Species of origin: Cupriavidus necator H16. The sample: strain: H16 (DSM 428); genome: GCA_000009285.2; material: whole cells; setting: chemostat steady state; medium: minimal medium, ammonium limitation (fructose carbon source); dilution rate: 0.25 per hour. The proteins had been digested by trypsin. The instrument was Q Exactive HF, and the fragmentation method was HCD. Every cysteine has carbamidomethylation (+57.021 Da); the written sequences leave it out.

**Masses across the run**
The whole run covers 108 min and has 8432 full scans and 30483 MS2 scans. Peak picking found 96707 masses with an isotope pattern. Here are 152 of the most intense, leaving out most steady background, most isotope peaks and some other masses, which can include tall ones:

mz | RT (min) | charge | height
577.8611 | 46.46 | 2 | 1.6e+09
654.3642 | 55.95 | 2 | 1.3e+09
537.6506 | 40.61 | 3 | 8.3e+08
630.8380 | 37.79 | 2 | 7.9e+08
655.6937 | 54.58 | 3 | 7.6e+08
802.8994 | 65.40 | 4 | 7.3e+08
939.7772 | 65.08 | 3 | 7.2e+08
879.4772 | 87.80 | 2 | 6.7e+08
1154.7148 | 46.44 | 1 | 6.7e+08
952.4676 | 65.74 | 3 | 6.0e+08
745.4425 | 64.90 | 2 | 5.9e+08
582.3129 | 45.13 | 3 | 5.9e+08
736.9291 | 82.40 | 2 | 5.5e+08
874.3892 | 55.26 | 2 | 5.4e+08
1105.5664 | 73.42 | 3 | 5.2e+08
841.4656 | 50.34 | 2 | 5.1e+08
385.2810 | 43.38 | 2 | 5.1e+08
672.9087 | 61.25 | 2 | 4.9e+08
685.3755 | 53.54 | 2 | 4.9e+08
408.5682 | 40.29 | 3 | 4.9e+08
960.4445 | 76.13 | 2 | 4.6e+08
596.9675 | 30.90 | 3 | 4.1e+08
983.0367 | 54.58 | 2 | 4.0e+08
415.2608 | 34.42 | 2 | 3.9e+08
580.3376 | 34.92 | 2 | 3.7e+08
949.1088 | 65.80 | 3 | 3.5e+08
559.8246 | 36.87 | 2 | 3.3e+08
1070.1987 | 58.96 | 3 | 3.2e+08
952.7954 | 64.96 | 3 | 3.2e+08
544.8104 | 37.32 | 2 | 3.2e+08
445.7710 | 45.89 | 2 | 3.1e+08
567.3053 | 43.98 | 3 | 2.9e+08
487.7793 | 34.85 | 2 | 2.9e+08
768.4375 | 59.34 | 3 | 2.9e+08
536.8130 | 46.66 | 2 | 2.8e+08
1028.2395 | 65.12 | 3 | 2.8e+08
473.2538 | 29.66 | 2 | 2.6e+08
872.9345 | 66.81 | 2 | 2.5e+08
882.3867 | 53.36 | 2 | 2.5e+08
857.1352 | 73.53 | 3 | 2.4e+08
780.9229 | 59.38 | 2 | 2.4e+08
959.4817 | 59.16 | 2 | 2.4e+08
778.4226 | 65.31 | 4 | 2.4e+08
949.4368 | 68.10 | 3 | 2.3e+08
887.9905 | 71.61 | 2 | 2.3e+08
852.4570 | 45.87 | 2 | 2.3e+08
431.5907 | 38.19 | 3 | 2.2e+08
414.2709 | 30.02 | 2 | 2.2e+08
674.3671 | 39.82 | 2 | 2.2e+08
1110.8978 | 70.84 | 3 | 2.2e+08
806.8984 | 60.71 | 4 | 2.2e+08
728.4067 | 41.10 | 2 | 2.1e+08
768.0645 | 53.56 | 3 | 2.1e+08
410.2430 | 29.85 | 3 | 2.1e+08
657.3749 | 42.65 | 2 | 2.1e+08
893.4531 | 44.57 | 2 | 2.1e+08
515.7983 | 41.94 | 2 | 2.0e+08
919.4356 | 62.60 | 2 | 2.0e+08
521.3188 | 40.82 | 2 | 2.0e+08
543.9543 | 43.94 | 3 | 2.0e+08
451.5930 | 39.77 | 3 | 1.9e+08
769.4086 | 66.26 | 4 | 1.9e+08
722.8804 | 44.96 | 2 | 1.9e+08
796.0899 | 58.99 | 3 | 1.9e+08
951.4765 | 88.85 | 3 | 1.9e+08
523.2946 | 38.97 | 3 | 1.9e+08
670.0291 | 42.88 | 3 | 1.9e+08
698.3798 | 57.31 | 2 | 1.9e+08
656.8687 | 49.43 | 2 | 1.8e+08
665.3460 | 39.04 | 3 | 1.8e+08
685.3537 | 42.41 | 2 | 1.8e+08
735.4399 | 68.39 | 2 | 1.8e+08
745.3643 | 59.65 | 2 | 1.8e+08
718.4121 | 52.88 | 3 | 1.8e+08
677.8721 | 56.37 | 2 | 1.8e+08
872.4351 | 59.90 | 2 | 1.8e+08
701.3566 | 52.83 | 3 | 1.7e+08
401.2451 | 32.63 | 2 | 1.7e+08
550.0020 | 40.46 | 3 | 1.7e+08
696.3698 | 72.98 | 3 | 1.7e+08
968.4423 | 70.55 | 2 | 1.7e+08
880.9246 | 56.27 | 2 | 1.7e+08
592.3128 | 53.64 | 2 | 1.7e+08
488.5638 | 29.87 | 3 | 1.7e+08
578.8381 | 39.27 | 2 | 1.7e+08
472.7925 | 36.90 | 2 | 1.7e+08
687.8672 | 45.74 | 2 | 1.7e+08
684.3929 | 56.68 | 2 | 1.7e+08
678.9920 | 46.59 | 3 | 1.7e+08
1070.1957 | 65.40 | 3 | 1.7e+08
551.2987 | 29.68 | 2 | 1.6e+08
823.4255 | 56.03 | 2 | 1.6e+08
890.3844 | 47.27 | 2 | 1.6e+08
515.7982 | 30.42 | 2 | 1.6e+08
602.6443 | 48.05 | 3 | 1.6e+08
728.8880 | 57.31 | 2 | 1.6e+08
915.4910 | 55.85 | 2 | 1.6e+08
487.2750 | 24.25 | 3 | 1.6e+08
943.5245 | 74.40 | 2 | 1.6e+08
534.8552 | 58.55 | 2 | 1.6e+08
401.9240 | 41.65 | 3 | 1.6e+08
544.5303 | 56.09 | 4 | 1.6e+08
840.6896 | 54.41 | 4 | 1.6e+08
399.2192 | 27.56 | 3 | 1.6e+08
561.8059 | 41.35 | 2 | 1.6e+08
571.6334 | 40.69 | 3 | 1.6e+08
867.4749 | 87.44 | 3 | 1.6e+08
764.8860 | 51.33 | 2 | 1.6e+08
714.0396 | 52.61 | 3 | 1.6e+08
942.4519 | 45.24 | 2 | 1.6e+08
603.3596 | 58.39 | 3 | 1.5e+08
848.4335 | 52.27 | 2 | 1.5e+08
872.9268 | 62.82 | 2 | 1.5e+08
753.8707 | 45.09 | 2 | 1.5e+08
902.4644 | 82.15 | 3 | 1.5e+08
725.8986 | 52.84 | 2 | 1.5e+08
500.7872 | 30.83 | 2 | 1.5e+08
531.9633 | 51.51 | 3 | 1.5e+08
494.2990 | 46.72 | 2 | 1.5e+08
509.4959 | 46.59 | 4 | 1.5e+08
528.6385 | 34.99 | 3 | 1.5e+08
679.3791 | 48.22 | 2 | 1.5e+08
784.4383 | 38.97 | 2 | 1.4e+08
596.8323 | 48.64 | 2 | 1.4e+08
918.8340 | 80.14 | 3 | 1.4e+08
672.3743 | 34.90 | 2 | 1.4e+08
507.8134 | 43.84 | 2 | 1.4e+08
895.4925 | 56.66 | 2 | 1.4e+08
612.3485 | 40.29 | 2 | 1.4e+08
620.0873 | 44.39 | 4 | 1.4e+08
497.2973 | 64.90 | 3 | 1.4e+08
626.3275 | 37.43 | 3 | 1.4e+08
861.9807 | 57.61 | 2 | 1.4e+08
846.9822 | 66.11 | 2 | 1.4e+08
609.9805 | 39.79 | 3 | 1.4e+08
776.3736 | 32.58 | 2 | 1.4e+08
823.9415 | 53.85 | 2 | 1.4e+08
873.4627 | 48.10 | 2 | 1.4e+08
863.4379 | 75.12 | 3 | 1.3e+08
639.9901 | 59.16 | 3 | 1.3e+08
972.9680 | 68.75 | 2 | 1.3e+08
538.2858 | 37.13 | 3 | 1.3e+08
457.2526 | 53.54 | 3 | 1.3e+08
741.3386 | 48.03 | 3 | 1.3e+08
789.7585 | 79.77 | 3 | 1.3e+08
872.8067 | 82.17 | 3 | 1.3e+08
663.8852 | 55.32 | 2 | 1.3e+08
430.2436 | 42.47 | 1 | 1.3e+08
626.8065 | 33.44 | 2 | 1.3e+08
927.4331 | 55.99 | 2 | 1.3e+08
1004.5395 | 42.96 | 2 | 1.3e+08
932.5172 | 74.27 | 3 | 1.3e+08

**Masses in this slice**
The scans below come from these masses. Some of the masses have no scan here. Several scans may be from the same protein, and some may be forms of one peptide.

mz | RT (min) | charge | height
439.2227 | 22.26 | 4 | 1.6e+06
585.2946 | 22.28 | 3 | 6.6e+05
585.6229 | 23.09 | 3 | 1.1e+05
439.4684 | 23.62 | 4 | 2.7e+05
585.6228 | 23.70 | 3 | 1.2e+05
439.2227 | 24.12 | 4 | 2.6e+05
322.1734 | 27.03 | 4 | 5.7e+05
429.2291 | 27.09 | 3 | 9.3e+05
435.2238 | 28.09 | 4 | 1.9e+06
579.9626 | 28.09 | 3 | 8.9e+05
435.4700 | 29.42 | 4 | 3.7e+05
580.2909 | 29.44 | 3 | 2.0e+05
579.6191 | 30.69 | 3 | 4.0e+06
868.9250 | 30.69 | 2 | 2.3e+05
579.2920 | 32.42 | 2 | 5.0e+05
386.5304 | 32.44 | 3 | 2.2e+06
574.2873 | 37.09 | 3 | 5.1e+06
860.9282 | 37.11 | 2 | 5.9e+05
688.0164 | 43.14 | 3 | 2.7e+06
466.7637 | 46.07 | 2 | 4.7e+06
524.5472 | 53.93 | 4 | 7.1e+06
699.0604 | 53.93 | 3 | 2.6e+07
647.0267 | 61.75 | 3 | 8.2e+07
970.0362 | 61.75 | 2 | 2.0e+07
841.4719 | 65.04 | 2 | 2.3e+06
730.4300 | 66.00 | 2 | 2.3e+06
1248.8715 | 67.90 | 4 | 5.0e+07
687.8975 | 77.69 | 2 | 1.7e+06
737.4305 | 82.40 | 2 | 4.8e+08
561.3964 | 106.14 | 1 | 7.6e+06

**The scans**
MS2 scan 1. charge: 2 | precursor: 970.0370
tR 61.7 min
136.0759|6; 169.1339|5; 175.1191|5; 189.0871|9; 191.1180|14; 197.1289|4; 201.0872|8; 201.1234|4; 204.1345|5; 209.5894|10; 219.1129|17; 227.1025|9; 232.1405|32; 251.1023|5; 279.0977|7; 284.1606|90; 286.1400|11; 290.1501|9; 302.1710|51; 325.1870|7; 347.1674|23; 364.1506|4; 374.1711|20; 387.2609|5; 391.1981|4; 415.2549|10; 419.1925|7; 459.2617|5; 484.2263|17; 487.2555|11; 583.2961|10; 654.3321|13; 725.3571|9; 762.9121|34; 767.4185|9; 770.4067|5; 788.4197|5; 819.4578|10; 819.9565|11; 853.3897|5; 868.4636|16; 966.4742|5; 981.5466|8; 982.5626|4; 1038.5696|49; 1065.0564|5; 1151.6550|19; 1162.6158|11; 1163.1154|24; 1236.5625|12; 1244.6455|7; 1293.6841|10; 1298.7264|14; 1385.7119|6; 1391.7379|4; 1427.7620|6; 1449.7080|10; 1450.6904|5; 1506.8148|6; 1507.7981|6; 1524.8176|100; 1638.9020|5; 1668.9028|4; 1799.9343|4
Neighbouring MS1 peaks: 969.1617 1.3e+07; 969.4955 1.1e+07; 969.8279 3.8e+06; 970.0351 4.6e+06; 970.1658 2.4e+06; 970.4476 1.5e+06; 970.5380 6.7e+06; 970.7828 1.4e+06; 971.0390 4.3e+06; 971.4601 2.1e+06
Fragment annotation:
175.1191,y1
232.1405,y2
347.1674,y3
484.2263,y4
583.2961,y5
654.3321,y6
767.4185,y7
868.4636,y8
981.5466,y9
1038.5696,y10
1151.6550,y11
1298.7264,y12
1427.7620,y13
1524.8176,y14
762.9121,y14^2
819.4578,y15^2
189.0871,b2
302.1710,b3
415.2549,b4
788.4197,b7
1506.8148,y14-H2O
1507.7981,y14-NH3
284.1606,b3-H2O
770.4067,b7-H2O
387.2609,a4
227.1025,internal PE
374.1711,internal PEF
487.2555,internal LPEF
819.9565,y15^2 iso1
Potential peptides:
1. STILPEFIGLTIAVHN(deam)GR (near certain)
Source protein: Small ribosomal subunit protein uS19 (rpsS, Q0K623)

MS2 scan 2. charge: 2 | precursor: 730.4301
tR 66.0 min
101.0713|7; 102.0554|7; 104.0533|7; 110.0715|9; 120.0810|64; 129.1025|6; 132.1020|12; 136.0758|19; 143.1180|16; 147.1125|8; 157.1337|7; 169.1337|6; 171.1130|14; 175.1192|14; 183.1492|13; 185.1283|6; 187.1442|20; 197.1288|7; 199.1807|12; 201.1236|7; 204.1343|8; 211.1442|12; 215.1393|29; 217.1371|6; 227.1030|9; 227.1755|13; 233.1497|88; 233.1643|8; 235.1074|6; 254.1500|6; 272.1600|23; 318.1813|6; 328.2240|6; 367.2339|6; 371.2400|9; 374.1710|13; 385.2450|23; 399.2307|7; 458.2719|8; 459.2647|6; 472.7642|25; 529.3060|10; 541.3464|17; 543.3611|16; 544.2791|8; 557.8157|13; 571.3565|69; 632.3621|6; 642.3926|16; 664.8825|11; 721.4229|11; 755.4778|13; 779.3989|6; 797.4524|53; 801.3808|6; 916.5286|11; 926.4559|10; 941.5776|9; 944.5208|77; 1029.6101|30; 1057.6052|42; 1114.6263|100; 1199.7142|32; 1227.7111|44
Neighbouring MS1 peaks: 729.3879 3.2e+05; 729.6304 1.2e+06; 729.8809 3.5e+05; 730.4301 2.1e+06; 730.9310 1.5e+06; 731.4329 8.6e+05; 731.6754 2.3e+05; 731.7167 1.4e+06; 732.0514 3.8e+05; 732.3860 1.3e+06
Fragment annotation:
132.1020,y1
233.1497,y2
458.2719,b4
571.3565,b5
797.4524,b7
399.2307,b7^2
944.5208,b8
472.7642,b8^2
1057.6052,b9
529.3060,b9^2
1114.6263,b10
557.8157,b10^2
1227.7111,b11
664.8825,b12^2
215.1393,y2-H2O
328.2240,y3-H2O
385.2450,y4-H2O
543.3611,a5
916.5286,a8
1029.6101,a9
1199.7142,a11
721.4229,p-H2O^2
143.1180,internal IG-CO
171.1130,internal IG
183.1492,internal LP-CO
199.1807,internal IL-CO
211.1442,internal LP
227.1030,internal PE
227.1755,internal IL
254.1500,internal GLT-H2O
272.1600,internal GLT
318.1813,internal FIG
374.1710,internal PEF
544.2791,internal PEFIG
102.0554,immonium E
120.0810,immonium F
Potential peptides:
1. RSTILPEFIGLTI (near certain)
Source protein: Small ribosomal subunit protein uS19 (rpsS, Q0K623)

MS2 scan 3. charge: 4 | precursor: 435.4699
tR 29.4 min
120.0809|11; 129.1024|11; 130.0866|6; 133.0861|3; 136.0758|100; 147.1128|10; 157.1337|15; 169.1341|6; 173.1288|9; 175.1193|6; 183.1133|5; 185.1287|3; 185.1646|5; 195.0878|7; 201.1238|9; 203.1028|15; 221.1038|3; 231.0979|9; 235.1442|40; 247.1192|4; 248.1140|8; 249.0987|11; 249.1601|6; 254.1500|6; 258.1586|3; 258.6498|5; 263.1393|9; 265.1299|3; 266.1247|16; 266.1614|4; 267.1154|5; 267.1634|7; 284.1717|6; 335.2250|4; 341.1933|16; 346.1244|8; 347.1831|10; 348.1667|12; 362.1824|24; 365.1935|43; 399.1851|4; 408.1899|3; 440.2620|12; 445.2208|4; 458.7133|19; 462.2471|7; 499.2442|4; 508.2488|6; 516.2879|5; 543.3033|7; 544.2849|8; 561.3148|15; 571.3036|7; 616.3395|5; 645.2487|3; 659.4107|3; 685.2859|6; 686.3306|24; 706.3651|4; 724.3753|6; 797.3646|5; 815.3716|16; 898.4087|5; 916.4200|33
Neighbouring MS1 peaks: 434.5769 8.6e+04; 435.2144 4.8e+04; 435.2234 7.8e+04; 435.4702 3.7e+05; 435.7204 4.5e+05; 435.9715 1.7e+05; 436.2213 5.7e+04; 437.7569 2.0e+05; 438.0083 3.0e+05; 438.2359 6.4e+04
Fragment annotation:
147.1128,y1
284.1717,y2
341.1933,y3
440.2620,y4
571.3036,y5
686.3306,y6
815.3716,y7
408.1899,y7^2
916.4200,y8
458.7133,y8^2
508.2488,y9^2
266.1247,b2
365.1935,b3
462.2471,b4
561.3148,b5
724.3753,b6
129.1024,y1-H2O
130.0866,y1-NH3
266.1614,y2-H2O
797.3646,y7-H2O
399.1851,y7-H2O^2
898.4087,y8-H2O
499.2442,y9-H2O^2
248.1140,b2-H2O
249.0987,b2-NH3
347.1831,b3-H2O
348.1667,b3-NH3
445.2208,b4-NH3
543.3033,b5-H2O
544.2849,b5-NH3
706.3651,b6-H2O
173.1288,internal VT-CO
183.1133,internal VT-H2O
195.0878,internal GH
201.1238,internal VT
203.1028,internal TE-CO
231.0979,internal TE
235.1442,internal VY-CO
263.1393,internal VY
346.1244,internal TEN(deam)
136.0758,immonium Y
Potential peptides:
1. QHVPVYVTEN(deam)MVGHK (near certain)
Source protein: Small ribosomal subunit protein uS19 (rpsS, Q0K623)

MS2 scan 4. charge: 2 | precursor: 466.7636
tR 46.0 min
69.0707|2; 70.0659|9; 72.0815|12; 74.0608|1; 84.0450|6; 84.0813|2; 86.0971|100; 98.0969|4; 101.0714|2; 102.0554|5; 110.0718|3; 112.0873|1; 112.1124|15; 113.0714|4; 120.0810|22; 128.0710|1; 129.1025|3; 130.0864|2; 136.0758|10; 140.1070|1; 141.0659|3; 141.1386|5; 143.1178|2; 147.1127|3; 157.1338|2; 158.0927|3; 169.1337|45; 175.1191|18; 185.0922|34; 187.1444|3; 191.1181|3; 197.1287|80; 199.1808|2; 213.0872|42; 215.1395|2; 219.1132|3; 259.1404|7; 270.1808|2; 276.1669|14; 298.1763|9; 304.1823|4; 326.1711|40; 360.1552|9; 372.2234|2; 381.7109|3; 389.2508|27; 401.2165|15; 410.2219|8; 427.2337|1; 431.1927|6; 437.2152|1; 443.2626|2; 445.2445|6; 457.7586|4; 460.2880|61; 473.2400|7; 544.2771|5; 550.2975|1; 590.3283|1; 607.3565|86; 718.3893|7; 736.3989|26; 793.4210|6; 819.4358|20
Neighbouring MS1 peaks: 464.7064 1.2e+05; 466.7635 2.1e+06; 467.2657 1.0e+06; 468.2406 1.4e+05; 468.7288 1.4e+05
Fragment annotation:
175.1191,y1
276.1669,y2
389.2508,y3
460.2880,y4
607.3565,y5
304.1823,y5^2
736.3989,y6
793.4210,y7
140.1070,b1
197.1287,b2
326.1711,b3
473.2400,b4
544.2771,b5
158.0927,y1-NH3
259.1404,y2-NH3
372.2234,y3-NH3
443.2626,y4-NH3
590.3283,y5-NH3
718.3893,y6-H2O
112.1124,a1
169.1337,a2
298.1763,a3
445.2445,a4
457.7586,p-H2O^2
187.1444,internal IT-CO
191.1181,internal FA-CO
215.1395,internal IT
219.1132,internal FA
74.0608,immonium T
84.0450,immonium E-H2O
86.0971,immonium L/I
102.0554,immonium E
112.0873,immonium R-NH3
120.0810,immonium F
Potential peptides:
1. (+26)-LGEFAITR (very likely)
Source protein: Small ribosomal subunit protein uS19 (rpsS, Q0K623)

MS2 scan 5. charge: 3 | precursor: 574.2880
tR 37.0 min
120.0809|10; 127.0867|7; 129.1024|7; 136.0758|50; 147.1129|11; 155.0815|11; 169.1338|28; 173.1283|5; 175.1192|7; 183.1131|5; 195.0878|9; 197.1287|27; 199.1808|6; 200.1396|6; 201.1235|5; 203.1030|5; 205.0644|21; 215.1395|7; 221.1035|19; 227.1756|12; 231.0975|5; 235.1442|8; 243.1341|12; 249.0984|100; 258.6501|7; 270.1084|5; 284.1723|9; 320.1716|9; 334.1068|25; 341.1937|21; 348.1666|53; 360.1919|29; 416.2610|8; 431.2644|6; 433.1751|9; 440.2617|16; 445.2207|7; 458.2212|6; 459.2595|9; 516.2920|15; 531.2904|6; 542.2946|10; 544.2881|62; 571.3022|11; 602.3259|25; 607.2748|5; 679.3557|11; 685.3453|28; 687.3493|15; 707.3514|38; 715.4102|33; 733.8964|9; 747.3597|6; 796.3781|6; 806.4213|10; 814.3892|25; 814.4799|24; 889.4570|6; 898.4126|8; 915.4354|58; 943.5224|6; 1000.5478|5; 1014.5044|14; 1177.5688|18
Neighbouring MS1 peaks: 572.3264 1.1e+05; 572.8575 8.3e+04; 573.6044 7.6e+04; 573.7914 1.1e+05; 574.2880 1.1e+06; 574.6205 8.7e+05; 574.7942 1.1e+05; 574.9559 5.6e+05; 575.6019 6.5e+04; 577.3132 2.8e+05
Against scan 3, this peptide measures about 18.01 Da lighter. The peaks in common include scan 3's y1, y2, y3, y4 and y5.
Fragment annotation:
147.1129,y1
284.1723,y2
341.1937,y3
440.2617,y4
571.3022,y5
685.3453,y6
814.3892,y7
915.4354,y8
458.2212,y8^2
1014.5044,y9
1177.5688,y10
687.3493,y12^2
249.0984,b2
348.1666,b3
445.2207,b4
544.2881,b5
707.3514,b6
806.4213,b7
129.1024,y1-H2O
796.3781,y7-H2O
898.4126,y8-NH3
889.4570,b8-H2O
221.1035,a2
320.1716,a3
516.2920,a5
679.3557,a6
169.1338,internal VP-CO
173.1283,internal VT-CO
183.1131,internal VT-H2O
195.0878,internal GH
197.1287,internal VP
201.1235,internal VT
203.1030,internal TE-CO
231.0975,internal TE
360.1919,internal PVY
459.2595,internal VPVY
136.0758,immonium Y
Potential peptides:
1. (pyro)-QHVPVYVTENMVGHK (near certain)
Source protein: Small ribosomal subunit protein uS19 (rpsS, Q0K623)

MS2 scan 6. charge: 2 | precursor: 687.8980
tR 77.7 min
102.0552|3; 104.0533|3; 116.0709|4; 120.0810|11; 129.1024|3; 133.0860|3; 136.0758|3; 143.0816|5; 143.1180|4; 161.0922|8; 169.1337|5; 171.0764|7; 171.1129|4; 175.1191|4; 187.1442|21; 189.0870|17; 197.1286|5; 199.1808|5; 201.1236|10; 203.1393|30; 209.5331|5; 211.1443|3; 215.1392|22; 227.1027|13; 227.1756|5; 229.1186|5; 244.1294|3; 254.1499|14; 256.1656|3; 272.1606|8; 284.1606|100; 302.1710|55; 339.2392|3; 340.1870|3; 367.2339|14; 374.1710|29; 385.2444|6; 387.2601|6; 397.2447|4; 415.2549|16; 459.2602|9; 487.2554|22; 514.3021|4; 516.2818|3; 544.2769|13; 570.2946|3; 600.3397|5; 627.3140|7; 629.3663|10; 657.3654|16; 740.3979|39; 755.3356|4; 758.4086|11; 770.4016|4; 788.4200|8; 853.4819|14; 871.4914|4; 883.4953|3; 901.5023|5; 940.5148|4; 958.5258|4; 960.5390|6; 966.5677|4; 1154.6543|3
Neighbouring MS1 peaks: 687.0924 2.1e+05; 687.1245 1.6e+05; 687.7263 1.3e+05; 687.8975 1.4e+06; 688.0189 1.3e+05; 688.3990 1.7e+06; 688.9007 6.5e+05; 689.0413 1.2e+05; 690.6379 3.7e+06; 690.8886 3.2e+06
Relative to scan 1, this peptide measures about 564.28 Da lighter. The peaks in common include scan 1's b2, b3, b4 and b7. Shifted by that mass: scan 1's y7 to 203.1393 (y2 here), y14 to 960.5390 (y9 here).
Fragment annotation:
203.1393,y2
960.5390,y9
189.0870,b2
302.1710,b3
415.2549,b4
788.4200,b7
901.5023,b8
958.5258,b9
171.0764,b2-H2O
284.1606,b3-H2O
397.2447,b4-H2O
770.4016,b7-H2O
883.4953,b8-H2O
940.5148,b9-H2O
1154.6543,b11-H2O
161.0922,a2
387.2601,a4
143.1180,internal IG-CO
171.1129,internal IG
187.1442,internal TI-CO
197.1286,internal TI-H2O
199.1808,internal IL-CO
211.1443,internal LP
215.1392,internal TI
227.1027,internal PE
227.1756,internal IL
254.1499,internal GLT-H2O
272.1606,internal GLT
340.1870,internal LPE
374.1710,internal PEF
385.2444,internal IGLT
487.2554,internal LPEF
544.2769,internal PEFIG
657.3654,internal PEFIGL
102.0552,immonium E
120.0810,immonium F
Potential peptides:
1. STILPEFIGLTIA (near certain)
Source protein: Small ribosomal subunit protein uS19 (rpsS, Q0K623)

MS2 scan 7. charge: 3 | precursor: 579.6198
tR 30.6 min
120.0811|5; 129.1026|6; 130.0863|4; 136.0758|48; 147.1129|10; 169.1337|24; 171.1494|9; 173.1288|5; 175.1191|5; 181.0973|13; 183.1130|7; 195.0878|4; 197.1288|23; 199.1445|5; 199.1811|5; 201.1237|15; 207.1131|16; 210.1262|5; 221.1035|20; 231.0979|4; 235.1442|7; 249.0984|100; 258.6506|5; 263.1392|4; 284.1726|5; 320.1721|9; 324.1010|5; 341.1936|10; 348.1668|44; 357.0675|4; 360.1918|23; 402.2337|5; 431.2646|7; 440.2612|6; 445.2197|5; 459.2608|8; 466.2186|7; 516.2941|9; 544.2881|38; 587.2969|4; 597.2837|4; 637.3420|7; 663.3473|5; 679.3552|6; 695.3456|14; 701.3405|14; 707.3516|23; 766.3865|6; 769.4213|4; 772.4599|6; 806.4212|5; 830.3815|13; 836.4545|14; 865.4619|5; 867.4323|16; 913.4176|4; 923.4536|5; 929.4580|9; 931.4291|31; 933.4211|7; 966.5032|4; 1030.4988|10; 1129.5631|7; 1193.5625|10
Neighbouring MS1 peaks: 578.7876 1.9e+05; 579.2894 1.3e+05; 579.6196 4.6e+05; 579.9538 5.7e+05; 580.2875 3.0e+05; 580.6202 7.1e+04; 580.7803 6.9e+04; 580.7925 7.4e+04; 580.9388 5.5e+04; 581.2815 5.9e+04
Against scan 5, the neutral mass is about 16.00 Da heavier. Shared peaks include scan 5's b4, b5, b6, b7, y1, y2, y3 and y4. Moved by the same mass, divided by the ion's charge: scan 5's y5 to 587.2969, y6 to 701.3405, y7 to 830.3815, y8 to 931.4291, y8^2 to 466.2186.
Fragment annotation:
147.1129,y1
284.1726,y2
341.1936,y3
440.2612,y4
587.2969,y5
701.3405,y6
830.3815,y7
931.4291,y8
466.2186,y8^2
1030.4988,y9
1193.5625,y10
597.2837,y10^2
695.3456,y12^2
249.0984,b2
348.1668,b3
445.2197,b4
544.2881,b5
707.3516,b6
806.4212,b7
129.1026,y1-H2O
130.0863,y1-NH3
637.3420,y6-CH4SO
766.3865,y7-CH4SO
867.4323,y8-CH4SO
913.4176,y8-H2O
966.5032,y9-CH4SO
1129.5631,y10-CH4SO
663.3473,y12-CH4SO^2
221.1035,a2
320.1721,a3
516.2941,a5
679.3552,a6
169.1337,internal VP-CO
173.1288,internal VT-CO
183.1130,internal VT-H2O
195.0878,internal GH
197.1288,internal VP
201.1237,internal VT
231.0979,internal TE
235.1442,internal VY-CO
263.1392,internal VY
360.1918,internal PVY
459.2608,internal VPVY
136.0758,immonium Y
Potential peptides:
1. (pyro)-QHVPVYVTENM(ox)VGHK (near certain)
Source protein: Small ribosomal subunit protein uS19 (rpsS, Q0K623)

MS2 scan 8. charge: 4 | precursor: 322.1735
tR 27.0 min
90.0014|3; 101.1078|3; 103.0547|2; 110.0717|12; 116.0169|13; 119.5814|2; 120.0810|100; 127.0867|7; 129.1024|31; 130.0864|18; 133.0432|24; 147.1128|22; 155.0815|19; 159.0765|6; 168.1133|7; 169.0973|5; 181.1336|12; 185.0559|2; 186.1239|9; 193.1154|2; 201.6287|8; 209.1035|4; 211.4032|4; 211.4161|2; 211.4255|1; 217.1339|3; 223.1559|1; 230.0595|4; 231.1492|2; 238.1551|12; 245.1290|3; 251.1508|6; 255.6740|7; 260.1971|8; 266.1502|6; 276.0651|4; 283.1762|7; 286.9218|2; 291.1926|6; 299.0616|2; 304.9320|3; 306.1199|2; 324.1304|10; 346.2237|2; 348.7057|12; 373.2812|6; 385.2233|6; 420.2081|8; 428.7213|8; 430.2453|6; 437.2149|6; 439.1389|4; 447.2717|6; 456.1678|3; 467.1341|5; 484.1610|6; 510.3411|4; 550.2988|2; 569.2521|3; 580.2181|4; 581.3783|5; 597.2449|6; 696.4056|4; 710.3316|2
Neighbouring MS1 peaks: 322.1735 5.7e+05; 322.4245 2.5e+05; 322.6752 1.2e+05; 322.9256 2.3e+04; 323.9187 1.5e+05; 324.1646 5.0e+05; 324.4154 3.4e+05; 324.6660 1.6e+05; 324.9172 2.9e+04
Fragment annotation:
147.1128,y1
260.1971,y2
373.2812,y3
510.3411,y4
255.6740,y4^2
581.3783,y5
291.1926,y5^2
696.4056,y6
348.7057,y6^2
428.7213,y7^2
186.1239,b2
283.1762,b3
430.2453,b4
129.1024,y1-H2O
130.0864,y1-NH3
420.2081,y7-NH3^2
168.1133,b2-H2O
169.0973,b2-NH3
266.1502,b3-NH3
101.1078,a1
127.0867,internal GP-CO
155.0815,internal GP
209.1035,internal AH
217.1339,internal PF-CO
223.1559,internal HL-CO
245.1290,internal PF
251.1508,internal HL
276.0651,internal CD
324.1304,internal DAH
437.2149,internal DAHL
484.1610,internal CDAH
110.0717,immonium H
120.0810,immonium F
133.0432,immonium C(cam)
Potential peptides:
1. KGPFCDAHLLK (near certain)
Source protein: Small ribosomal subunit protein uS19 (rpsS, Q0K623)

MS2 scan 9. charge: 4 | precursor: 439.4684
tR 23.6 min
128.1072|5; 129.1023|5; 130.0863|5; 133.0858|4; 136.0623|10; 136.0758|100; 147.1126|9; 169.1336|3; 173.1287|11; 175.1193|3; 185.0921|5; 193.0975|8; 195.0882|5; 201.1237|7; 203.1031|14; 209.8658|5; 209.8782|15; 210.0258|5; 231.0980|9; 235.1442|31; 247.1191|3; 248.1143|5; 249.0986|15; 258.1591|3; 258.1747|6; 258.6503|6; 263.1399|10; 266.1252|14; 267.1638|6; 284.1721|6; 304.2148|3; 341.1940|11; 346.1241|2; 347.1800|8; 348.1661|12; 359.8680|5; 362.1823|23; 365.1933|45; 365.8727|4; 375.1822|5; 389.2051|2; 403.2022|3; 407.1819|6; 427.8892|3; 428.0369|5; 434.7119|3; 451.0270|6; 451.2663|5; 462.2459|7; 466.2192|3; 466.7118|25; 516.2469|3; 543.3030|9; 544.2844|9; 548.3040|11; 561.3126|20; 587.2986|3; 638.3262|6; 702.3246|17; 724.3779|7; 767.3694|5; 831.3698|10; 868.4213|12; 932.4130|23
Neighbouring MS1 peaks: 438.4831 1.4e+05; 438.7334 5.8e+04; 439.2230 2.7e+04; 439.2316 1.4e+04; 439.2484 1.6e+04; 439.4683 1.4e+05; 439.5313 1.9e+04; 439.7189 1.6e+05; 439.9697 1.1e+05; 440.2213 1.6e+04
Compared with scan 3, the neutral mass is about 15.99 Da heavier. Shared peaks include scan 3's b2, b3, b4, b5, b6, y1, y2 and y3. Moved by the same mass, divided by the ion's charge: that scan's y5 to 587.2986, y6 to 702.3246, y7 to 831.3698, y8 to 932.4130, y8^2 to 466.7118.
Fragment annotation:
147.1126,y1
284.1721,y2
341.1940,y3
587.2986,y5
702.3246,y6
831.3698,y7
932.4130,y8
466.7118,y8^2
516.2469,y9^2
266.1252,b2
365.1933,b3
462.2459,b4
561.3126,b5
724.3779,b6
129.1023,y1-H2O
130.0863,y1-NH3
638.3262,y6-CH4SO
767.3694,y7-CH4SO
407.1819,y7-H2O^2
868.4213,y8-CH4SO
434.7119,y8-CH4SO^2
248.1143,b2-H2O
249.0986,b2-NH3
347.1800,b3-H2O
348.1661,b3-NH3
543.3030,b5-H2O
544.2844,b5-NH3
173.1287,internal VT-CO
195.0882,internal GH
201.1237,internal VT
203.1031,internal TE-CO
231.0980,internal TE
235.1442,internal VY-CO
263.1399,internal VY
346.1241,internal TEN(deam)
136.0758,immonium Y
Potential peptides:
1. QHVPVYVTEN(deam)M(ox)VGHK (near certain)
Source protein: Small ribosomal subunit protein uS19 (rpsS, Q0K623)

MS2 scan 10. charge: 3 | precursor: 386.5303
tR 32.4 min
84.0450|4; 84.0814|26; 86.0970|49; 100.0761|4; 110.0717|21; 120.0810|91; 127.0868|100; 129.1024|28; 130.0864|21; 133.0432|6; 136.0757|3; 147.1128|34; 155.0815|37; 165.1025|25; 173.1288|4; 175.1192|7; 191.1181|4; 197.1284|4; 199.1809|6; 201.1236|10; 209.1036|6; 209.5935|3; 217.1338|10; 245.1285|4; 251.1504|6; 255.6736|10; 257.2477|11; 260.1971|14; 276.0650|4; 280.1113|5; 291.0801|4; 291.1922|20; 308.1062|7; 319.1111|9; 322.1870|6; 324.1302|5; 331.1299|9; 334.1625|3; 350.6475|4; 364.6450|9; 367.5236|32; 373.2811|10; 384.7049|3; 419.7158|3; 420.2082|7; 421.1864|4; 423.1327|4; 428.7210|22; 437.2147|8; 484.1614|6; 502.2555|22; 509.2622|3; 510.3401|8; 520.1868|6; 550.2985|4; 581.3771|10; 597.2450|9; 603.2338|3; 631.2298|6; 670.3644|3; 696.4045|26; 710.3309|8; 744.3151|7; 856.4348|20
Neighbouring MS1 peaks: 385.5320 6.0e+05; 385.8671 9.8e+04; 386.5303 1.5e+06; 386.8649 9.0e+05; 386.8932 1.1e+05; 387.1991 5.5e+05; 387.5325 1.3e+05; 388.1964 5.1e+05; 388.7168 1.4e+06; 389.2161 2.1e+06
Relative to scan 8, this peptide measures about 128.10 Da lighter. Recurring here: that scan's y2, y3, y4, y4^2, y5, y5^2, y6 and y7^2. Moved by the same mass: scan 8's b3 to 155.0815 (b2 here).
Fragment annotation:
147.1128,y1
260.1971,y2
373.2811,y3
510.3401,y4
255.6736,y4^2
581.3771,y5
291.1922,y5^2
696.4045,y6
856.4348,y7
428.7210,y7^2
502.2555,y8^2
367.5236,y9^3
155.0815,b2
129.1024,y1-H2O
130.0864,y1-NH3
419.7158,y7-H2O^2
420.2082,y7-NH3^2
127.0868,a2
209.1036,internal AH
217.1338,internal PF-CO
245.1285,internal PF
251.1504,internal HL
276.0650,internal CD
280.1113,internal FC-CO
308.1062,internal FC
322.1870,internal AHL
324.1302,internal DAH
423.1327,internal FCD
437.2147,internal DAHL
484.1614,internal CDAH
520.1868,internal PFCD
84.0814,immonium K-NH3
86.0970,immonium L/I
110.0717,immonium H
120.0810,immonium F
133.0432,immonium C(cam)
Potential peptides:
1. GPFCDAHLLK (near certain)
Source protein: Small ribosomal subunit protein uS19 (rpsS, Q0K623)

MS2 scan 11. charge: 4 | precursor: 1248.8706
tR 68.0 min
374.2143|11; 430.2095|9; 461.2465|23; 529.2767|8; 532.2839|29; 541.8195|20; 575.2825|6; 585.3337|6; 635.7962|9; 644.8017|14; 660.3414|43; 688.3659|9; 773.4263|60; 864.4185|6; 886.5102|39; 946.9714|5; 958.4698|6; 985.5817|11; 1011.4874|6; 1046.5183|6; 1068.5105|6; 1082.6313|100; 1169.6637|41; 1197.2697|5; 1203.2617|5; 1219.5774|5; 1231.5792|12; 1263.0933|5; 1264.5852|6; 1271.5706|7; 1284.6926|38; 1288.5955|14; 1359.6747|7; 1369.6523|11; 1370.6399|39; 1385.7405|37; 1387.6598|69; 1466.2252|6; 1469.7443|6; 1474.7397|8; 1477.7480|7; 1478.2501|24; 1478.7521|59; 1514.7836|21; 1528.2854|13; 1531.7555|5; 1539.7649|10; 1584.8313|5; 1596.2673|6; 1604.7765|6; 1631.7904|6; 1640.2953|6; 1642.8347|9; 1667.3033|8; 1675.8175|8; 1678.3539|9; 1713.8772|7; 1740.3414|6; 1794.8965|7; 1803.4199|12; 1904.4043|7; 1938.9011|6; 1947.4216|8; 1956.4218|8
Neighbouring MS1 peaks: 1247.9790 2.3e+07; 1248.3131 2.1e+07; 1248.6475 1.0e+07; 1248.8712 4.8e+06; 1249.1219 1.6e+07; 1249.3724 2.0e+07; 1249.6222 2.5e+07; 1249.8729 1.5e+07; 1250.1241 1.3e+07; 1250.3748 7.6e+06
Fragment annotation: none
Potential peptides: no confident match

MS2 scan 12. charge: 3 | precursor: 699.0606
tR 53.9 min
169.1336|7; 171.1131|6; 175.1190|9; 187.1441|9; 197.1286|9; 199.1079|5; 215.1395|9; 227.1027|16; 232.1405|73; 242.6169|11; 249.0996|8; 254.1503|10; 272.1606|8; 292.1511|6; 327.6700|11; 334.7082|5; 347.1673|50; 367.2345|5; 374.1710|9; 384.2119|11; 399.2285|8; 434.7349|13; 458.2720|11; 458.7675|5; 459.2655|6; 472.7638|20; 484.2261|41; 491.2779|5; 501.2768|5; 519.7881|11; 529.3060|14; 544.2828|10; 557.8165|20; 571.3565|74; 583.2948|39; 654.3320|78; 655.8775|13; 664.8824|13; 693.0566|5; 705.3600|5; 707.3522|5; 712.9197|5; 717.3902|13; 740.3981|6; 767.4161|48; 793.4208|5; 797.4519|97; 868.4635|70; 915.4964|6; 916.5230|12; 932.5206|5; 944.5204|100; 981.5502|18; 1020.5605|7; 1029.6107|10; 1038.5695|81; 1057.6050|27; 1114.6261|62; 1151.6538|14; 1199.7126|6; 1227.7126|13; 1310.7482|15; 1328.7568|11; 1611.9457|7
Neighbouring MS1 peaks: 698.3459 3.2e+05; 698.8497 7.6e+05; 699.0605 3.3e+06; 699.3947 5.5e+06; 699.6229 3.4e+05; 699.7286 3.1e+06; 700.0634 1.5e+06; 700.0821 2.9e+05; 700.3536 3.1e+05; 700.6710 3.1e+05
Relative to scan 1, this peptide measures about 156.10 Da heavier. Shared peaks include scan 1's y4, y5, y6, y7, y8, y9, y10 and y11. Moved by the same mass: scan 1's b3 to 458.2720 (b4 here), b4 to 571.3565 (b5 here), b7 to 944.5204 (b8 here).
Fragment annotation:
175.1190,y1
232.1405,y2
347.1673,y3
484.2261,y4
242.6169,y4^2
583.2948,y5
292.1511,y5^2
654.3320,y6
327.6700,y6^2
767.4161,y7
384.2119,y7^2
868.4635,y8
434.7349,y8^2
981.5502,y9
491.2779,y9^2
1038.5695,y10
519.7881,y10^2
1151.6538,y11
458.2720,b4
571.3565,b5
334.7082,b6^2
797.4519,b7
399.2285,b7^2
944.5204,b8
472.7638,b8^2
1057.6050,b9
529.3060,b9^2
1114.6261,b10
557.8165,b10^2
1227.7126,b11
1328.7568,b12
664.8824,b12^2
1611.9457,b15
932.5206,b17^2
1020.5605,y10-H2O
1310.7482,b12-H2O
655.8775,b12-H2O^2
916.5230,a8
1029.6107,a9
1199.7126,a11
693.0566,p-H2O^3
171.1131,internal IG
187.1441,internal TI-CO
197.1286,internal TI-H2O
199.1079,internal PE-CO
215.1395,internal TI
227.1027,internal PE
254.1503,internal GLT-H2O
272.1606,internal GLT
374.1710,internal PEF
Potential peptides:
1. RSTILPEFIGLTIAVHN(deam)GR (near certain)
Source protein: Small ribosomal subunit protein uS19 (rpsS, Q0K623)

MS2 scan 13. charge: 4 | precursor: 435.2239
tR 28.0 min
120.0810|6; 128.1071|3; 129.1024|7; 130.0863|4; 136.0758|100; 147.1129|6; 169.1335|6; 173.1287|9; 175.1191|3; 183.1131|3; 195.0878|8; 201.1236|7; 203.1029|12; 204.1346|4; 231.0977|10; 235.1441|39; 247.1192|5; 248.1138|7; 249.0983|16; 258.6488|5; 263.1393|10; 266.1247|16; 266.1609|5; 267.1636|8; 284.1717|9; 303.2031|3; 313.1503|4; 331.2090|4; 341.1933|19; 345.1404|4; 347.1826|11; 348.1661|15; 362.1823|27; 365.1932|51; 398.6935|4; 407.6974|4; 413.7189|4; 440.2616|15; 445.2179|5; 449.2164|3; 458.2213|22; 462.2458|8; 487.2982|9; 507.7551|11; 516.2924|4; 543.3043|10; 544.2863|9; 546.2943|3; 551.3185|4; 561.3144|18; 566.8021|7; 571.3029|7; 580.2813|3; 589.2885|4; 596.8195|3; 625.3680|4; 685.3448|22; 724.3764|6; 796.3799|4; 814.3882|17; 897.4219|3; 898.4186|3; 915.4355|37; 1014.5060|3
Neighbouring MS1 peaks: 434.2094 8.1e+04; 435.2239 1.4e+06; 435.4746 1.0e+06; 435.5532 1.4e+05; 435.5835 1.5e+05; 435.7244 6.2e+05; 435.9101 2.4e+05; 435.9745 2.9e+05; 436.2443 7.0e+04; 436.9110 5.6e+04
Compared with scan 3, this peptide measures about 0.98 Da lighter. Recurring here: scan 3's b4, b5, b6, y1, y2, y3, y4 and y5. Moved by the same mass, divided by the ion's charge: that scan's y6 to 685.3448, y7 to 814.3882, y7^2 to 407.6974, y8 to 915.4355, y8^2 to 458.2213.
Fragment annotation:
147.1129,y1
284.1717,y2
341.1933,y3
440.2616,y4
571.3029,y5
685.3448,y6
814.3882,y7
407.6974,y7^2
915.4355,y8
458.2213,y8^2
1014.5060,y9
507.7551,y9^2
589.2885,y10^2
266.1247,b2
365.1932,b3
462.2458,b4
561.3144,b5
724.3764,b6
129.1024,y1-H2O
130.0863,y1-NH3
266.1609,y2-H2O
398.6935,y7-H2O^2
897.4219,y8-H2O
449.2164,y8-H2O^2
580.2813,y10-H2O^2
248.1138,b2-H2O
249.0983,b2-NH3
347.1826,b3-H2O
348.1661,b3-NH3
445.2179,b4-NH3
543.3043,b5-H2O
544.2863,b5-NH3
173.1287,internal VT-CO
183.1131,internal VT-H2O
195.0878,internal GH
201.1236,internal VT
203.1029,internal TE-CO
231.0977,internal TE
235.1441,internal VY-CO
263.1393,internal VY
345.1404,internal TEN
136.0758,immonium Y
898.4186,y8-H2O iso1
Potential peptides:
1. QHVPVYVTENMVGHK (near certain)
Source protein: Small ribosomal subunit protein uS19 (rpsS, Q0K623)

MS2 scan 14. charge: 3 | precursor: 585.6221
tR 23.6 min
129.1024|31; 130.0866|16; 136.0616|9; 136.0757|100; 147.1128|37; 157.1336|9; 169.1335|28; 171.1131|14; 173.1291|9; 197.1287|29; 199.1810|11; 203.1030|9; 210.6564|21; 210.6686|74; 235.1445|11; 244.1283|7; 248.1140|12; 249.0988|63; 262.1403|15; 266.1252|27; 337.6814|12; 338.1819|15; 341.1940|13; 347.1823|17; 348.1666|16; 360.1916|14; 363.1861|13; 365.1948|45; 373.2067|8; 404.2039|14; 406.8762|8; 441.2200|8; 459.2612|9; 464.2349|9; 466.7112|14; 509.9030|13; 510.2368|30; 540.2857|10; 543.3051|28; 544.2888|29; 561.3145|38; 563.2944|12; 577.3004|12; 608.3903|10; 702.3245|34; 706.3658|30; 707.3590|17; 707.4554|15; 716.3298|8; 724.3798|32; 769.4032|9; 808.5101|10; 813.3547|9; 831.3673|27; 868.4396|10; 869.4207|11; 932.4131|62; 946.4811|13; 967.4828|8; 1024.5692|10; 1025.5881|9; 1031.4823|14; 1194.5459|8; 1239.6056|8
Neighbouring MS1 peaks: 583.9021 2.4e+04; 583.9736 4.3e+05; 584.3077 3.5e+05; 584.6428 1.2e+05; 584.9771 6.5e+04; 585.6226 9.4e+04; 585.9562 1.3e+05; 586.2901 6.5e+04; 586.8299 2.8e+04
The same neutral mass as scan 9, at another charge and at about the same time. The peaks in common include that scan's b5, b6, y1, y3, y6, y7, y8 and y8^2.
Fragment annotation:
147.1128,y1
341.1940,y3
702.3245,y6
831.3673,y7
932.4131,y8
466.7112,y8^2
1031.4823,y9
1194.5459,y10
266.1252,b2
365.1948,b3
561.3145,b5
724.3798,b6
129.1024,y1-H2O
130.0866,y1-NH3
813.3547,y7-H2O
967.4828,y9-CH4SO
248.1140,b2-H2O
249.0988,b2-NH3
347.1823,b3-H2O
348.1666,b3-NH3
543.3051,b5-H2O
544.2888,b5-NH3
706.3658,b6-H2O
169.1335,internal VP-CO
197.1287,internal VP
360.1916,internal PVY
459.2612,internal VPVY
136.0757,immonium Y
Potential peptides:
1. QHVPVYVTEN(deam)M(ox)VGHK (very likely)
Source protein: Small ribosomal subunit protein uS19 (rpsS, Q0K623)

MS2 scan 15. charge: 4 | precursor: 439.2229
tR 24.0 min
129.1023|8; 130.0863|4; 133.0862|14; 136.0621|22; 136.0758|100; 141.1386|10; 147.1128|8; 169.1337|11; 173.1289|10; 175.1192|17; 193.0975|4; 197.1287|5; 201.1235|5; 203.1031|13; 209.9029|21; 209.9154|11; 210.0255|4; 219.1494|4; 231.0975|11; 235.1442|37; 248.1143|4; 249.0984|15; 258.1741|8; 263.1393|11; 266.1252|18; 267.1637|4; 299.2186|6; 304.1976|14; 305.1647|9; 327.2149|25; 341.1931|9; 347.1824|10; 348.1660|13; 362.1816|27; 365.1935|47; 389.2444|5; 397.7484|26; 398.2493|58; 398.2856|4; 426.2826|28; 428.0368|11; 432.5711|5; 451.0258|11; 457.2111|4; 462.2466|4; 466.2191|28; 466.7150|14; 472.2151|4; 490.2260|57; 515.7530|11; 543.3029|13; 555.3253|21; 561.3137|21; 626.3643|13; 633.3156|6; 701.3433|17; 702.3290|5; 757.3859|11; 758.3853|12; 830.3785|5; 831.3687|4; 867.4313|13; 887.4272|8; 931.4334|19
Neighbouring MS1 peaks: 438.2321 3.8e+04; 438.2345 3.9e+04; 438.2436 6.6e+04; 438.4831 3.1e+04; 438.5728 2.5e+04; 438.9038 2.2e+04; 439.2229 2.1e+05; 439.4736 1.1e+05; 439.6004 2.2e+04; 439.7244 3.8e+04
Against scan 14, this peptide measures about 0.98 Da lighter. Shared peaks include scan 14's b2, b3, b5, y1 and y3. Moved by the same mass, divided by the ion's charge: that scan's y6 to 701.3433, y7 to 830.3785, y8 to 931.4334, y8^2 to 466.2191.
Fragment annotation:
147.1128,y1
341.1931,y3
701.3433,y6
830.3785,y7
931.4334,y8
466.2191,y8^2
515.7530,y9^2
266.1252,b2
365.1935,b3
462.2466,b4
561.3137,b5
129.1023,y1-H2O
130.0863,y1-NH3
867.4313,y8-CH4SO
457.2111,y8-H2O^2
248.1143,b2-H2O
249.0984,b2-NH3
347.1824,b3-H2O
348.1660,b3-NH3
543.3029,b5-H2O
136.0758,immonium Y
Potential peptides:
1. QHVPVYVTENM(ox)VGHK (near certain)
Source protein: Small ribosomal subunit protein uS19 (rpsS, Q0K623)

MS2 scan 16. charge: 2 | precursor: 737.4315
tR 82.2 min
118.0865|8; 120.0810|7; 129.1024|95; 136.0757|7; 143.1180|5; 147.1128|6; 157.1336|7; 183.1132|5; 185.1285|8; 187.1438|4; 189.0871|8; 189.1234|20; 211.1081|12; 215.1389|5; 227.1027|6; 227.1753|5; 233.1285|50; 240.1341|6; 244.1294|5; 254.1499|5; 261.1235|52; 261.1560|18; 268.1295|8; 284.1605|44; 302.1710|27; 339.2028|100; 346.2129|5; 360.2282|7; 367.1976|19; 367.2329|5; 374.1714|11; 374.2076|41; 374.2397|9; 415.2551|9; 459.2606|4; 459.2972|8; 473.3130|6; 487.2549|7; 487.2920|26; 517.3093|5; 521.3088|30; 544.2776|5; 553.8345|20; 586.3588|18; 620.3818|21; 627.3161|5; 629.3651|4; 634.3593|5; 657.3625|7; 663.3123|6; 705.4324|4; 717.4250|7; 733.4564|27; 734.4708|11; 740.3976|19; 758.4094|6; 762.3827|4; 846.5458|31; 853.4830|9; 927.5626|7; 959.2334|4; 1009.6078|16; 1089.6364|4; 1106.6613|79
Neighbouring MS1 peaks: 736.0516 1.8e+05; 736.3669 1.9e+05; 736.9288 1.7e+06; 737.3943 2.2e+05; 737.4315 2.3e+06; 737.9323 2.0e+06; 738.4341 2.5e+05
Relative to scan 6, this peptide measures about 99.07 Da heavier. The peaks in common include scan 6's b2, b3 and b4.
Fragment annotation:
118.0865,y1
189.1234,y2
189.0871,b2
302.1710,b3
415.2551,b4
284.1605,b3-H2O
120.0810,immonium F
Potential peptides:
1. STILPEFIGLTIAV (likely)
Source protein: Small ribosomal subunit protein uS19 (rpsS, Q0K623), if the peptide is right

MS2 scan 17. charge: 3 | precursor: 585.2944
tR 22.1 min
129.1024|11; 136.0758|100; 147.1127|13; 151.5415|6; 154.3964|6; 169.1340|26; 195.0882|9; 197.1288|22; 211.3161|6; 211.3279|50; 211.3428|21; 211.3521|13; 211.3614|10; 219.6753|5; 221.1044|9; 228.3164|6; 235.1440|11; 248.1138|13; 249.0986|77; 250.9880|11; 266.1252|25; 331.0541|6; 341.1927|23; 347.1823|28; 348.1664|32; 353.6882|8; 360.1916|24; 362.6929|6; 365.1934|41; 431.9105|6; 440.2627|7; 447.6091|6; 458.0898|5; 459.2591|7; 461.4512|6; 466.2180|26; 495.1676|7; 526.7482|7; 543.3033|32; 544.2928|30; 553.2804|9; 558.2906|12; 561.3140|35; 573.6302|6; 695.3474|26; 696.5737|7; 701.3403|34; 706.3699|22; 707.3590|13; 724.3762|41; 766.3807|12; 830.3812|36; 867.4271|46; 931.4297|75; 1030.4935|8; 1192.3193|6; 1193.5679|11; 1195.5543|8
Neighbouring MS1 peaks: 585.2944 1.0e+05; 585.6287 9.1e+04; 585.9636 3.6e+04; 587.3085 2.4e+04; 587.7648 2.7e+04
The same neutral mass as scan 15, at another charge, but 2 min earlier. Recurring here: that scan's b3, b5, y1, y3, y6, y7, y8 and y8^2.
Fragment annotation:
147.1127,y1
341.1927,y3
440.2627,y4
701.3403,y6
830.3812,y7
931.4297,y8
466.2180,y8^2
1030.4935,y9
1193.5679,y10
695.3474,y12^2
266.1252,b2
365.1934,b3
561.3140,b5
724.3762,b6
362.6929,b6^2
129.1024,y1-H2O
766.3807,y7-CH4SO
867.4271,y8-CH4SO
248.1138,b2-H2O
249.0986,b2-NH3
347.1823,b3-H2O
348.1664,b3-NH3
543.3033,b5-H2O
544.2928,b5-NH3
706.3699,b6-H2O
353.6882,b6-H2O^2
169.1340,internal VP-CO
195.0882,internal GH
197.1288,internal VP
360.1916,internal PVY
459.2591,internal VPVY
136.0758,immonium Y
Potential peptides:
1. QHVPVYVTENM(ox)VGHK (near certain)
Source protein: Small ribosomal subunit protein uS19 (rpsS, Q0K623)

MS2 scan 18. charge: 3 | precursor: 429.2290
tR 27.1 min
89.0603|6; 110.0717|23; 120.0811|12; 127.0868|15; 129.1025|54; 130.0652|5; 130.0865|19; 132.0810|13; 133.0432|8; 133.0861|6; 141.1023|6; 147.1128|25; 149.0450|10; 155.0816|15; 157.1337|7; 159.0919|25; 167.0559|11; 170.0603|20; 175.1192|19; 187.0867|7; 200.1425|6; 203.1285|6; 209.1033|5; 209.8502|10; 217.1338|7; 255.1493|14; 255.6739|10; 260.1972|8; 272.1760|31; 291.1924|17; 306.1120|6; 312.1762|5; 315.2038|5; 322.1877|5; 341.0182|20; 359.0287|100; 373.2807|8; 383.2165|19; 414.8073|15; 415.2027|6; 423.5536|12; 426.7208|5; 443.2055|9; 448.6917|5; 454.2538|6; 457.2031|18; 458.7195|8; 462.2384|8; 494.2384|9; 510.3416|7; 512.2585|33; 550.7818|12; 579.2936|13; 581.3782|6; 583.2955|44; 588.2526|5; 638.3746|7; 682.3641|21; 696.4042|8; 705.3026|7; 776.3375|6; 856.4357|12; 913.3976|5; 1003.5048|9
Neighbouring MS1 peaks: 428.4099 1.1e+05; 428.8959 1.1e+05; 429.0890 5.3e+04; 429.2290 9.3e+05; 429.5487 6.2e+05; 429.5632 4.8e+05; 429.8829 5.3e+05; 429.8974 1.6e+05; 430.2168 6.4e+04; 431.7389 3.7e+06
Same neutral mass as scan 8, at another charge and at about the same time. The peaks in common include that scan's y1, y2, y3, y4, y4^2, y5, y5^2 and y6.
Fragment annotation:
147.1128,y1
260.1972,y2
373.2807,y3
510.3416,y4
255.6739,y4^2
581.3782,y5
291.1924,y5^2
696.4042,y6
856.4357,y7
1003.5048,y8
550.7818,y9^2
579.2936,y10^2
705.3026,b6
776.3375,b7
913.3976,b8
457.2031,b8^2
129.1025,y1-H2O
130.0865,y1-NH3
133.0861,b3-H2O^2
448.6917,b8-NH3^2
423.5536,p-NH3^3
322.1877,internal AHL
110.0717,immonium H
120.0811,immonium F
133.0432,immonium C(cam)
Potential peptides:
1. KGPFCDAHLLK (near certain)
Source protein: Small ribosomal subunit protein uS19 (rpsS, Q0K623)
Likely co-fragmented peptide: WIASM(ox)VAEAHR/3 at m/z 429.55, with y1 175.1192, y2 312.1762, y3 383.2165, y4 512.2585, y5 583.2955, y6 682.3641

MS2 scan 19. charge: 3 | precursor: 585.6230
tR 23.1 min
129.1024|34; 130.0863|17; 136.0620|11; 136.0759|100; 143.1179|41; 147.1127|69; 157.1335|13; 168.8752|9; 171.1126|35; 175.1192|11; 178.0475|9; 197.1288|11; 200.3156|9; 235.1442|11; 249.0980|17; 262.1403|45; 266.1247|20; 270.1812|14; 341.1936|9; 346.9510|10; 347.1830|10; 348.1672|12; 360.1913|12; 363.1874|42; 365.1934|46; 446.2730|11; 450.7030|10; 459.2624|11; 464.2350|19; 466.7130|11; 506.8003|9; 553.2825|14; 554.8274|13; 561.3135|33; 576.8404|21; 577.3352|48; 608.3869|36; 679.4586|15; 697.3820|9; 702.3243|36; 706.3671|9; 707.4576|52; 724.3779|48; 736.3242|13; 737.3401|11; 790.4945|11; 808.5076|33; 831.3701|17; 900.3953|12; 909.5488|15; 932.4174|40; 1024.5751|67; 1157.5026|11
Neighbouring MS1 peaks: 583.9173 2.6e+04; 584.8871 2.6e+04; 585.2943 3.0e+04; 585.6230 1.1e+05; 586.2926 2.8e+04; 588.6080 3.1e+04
The same neutral mass as scan 9, in a different charge state and at about the same time. Recurring here: that scan's b5, b6, y1, y3, y6, y7, y8 and y8^2.
Fragment annotation:
147.1127,y1
341.1936,y3
702.3243,y6
831.3701,y7
932.4174,y8
466.7130,y8^2
266.1247,b2
365.1934,b3
561.3135,b5
724.3779,b6
129.1024,y1-H2O
130.0863,y1-NH3
249.0980,b2-NH3
347.1830,b3-H2O
348.1672,b3-NH3
706.3671,b6-H2O
360.1913,internal PVY
459.2624,internal VPVY
136.0759,immonium Y
Potential peptides:
1. QHVPVYVTEN(deam)M(ox)VGHK (very likely)
Source protein: Small ribosomal subunit protein uS19 (rpsS, Q0K623)

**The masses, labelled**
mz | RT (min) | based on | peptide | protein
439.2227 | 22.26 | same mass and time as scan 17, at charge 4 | QHVPVYVTENM(ox)VGHK | rpsS
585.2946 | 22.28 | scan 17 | QHVPVYVTENM(ox)VGHK | rpsS
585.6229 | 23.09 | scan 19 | QHVPVYVTEN(deam)M(ox)VGHK | rpsS
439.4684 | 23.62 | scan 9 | QHVPVYVTEN(deam)M(ox)VGHK | rpsS
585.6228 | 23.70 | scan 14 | QHVPVYVTEN(deam)M(ox)VGHK | rpsS
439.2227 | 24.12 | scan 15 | QHVPVYVTENM(ox)VGHK | rpsS
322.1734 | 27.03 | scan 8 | KGPFCDAHLLK | rpsS
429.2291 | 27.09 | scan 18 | KGPFCDAHLLK | rpsS
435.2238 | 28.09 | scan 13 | QHVPVYVTENMVGHK | rpsS
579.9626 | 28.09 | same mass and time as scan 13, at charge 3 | QHVPVYVTENMVGHK | rpsS
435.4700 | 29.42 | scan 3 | QHVPVYVTEN(deam)MVGHK | rpsS
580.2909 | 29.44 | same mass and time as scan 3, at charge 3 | QHVPVYVTEN(deam)MVGHK | rpsS
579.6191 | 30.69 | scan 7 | (pyro)-QHVPVYVTENM(ox)VGHK | rpsS
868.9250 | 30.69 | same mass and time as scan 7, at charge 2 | (pyro)-QHVPVYVTENM(ox)VGHK | rpsS
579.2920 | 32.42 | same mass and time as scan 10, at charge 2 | GPFCDAHLLK | rpsS
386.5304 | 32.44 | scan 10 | GPFCDAHLLK | rpsS
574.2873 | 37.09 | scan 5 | (pyro)-QHVPVYVTENMVGHK | rpsS
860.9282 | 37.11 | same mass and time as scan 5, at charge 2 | (pyro)-QHVPVYVTENMVGHK | rpsS
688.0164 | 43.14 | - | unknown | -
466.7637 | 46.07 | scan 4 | (+26)-LGEFAITR | rpsS
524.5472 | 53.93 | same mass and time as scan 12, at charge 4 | RSTILPEFIGLTIAVHN(deam)GR | rpsS
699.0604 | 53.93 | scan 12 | RSTILPEFIGLTIAVHN(deam)GR | rpsS
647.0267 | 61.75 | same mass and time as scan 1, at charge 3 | STILPEFIGLTIAVHN(deam)GR | rpsS
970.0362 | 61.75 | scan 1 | STILPEFIGLTIAVHN(deam)GR | rpsS
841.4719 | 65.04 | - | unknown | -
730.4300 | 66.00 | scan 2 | RSTILPEFIGLTI | rpsS
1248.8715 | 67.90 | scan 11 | unknown | -
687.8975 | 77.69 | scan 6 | STILPEFIGLTIA | rpsS
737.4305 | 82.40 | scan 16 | STILPEFIGLTIAV (uncertain) | rpsS, if the peptide is right
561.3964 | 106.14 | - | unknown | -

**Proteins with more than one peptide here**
- Scans 1, 2, 3, 4, 5, 6, 7, 8, 9, 10, 12, 13, 14, 15, 17, 18 and 19: 8 peptides of Small ribosomal subunit protein uS19 (rpsS, Q0K623). These scans cover residues 7-17 and 37-78 of its 91 residues. Scan 16 may belong here too.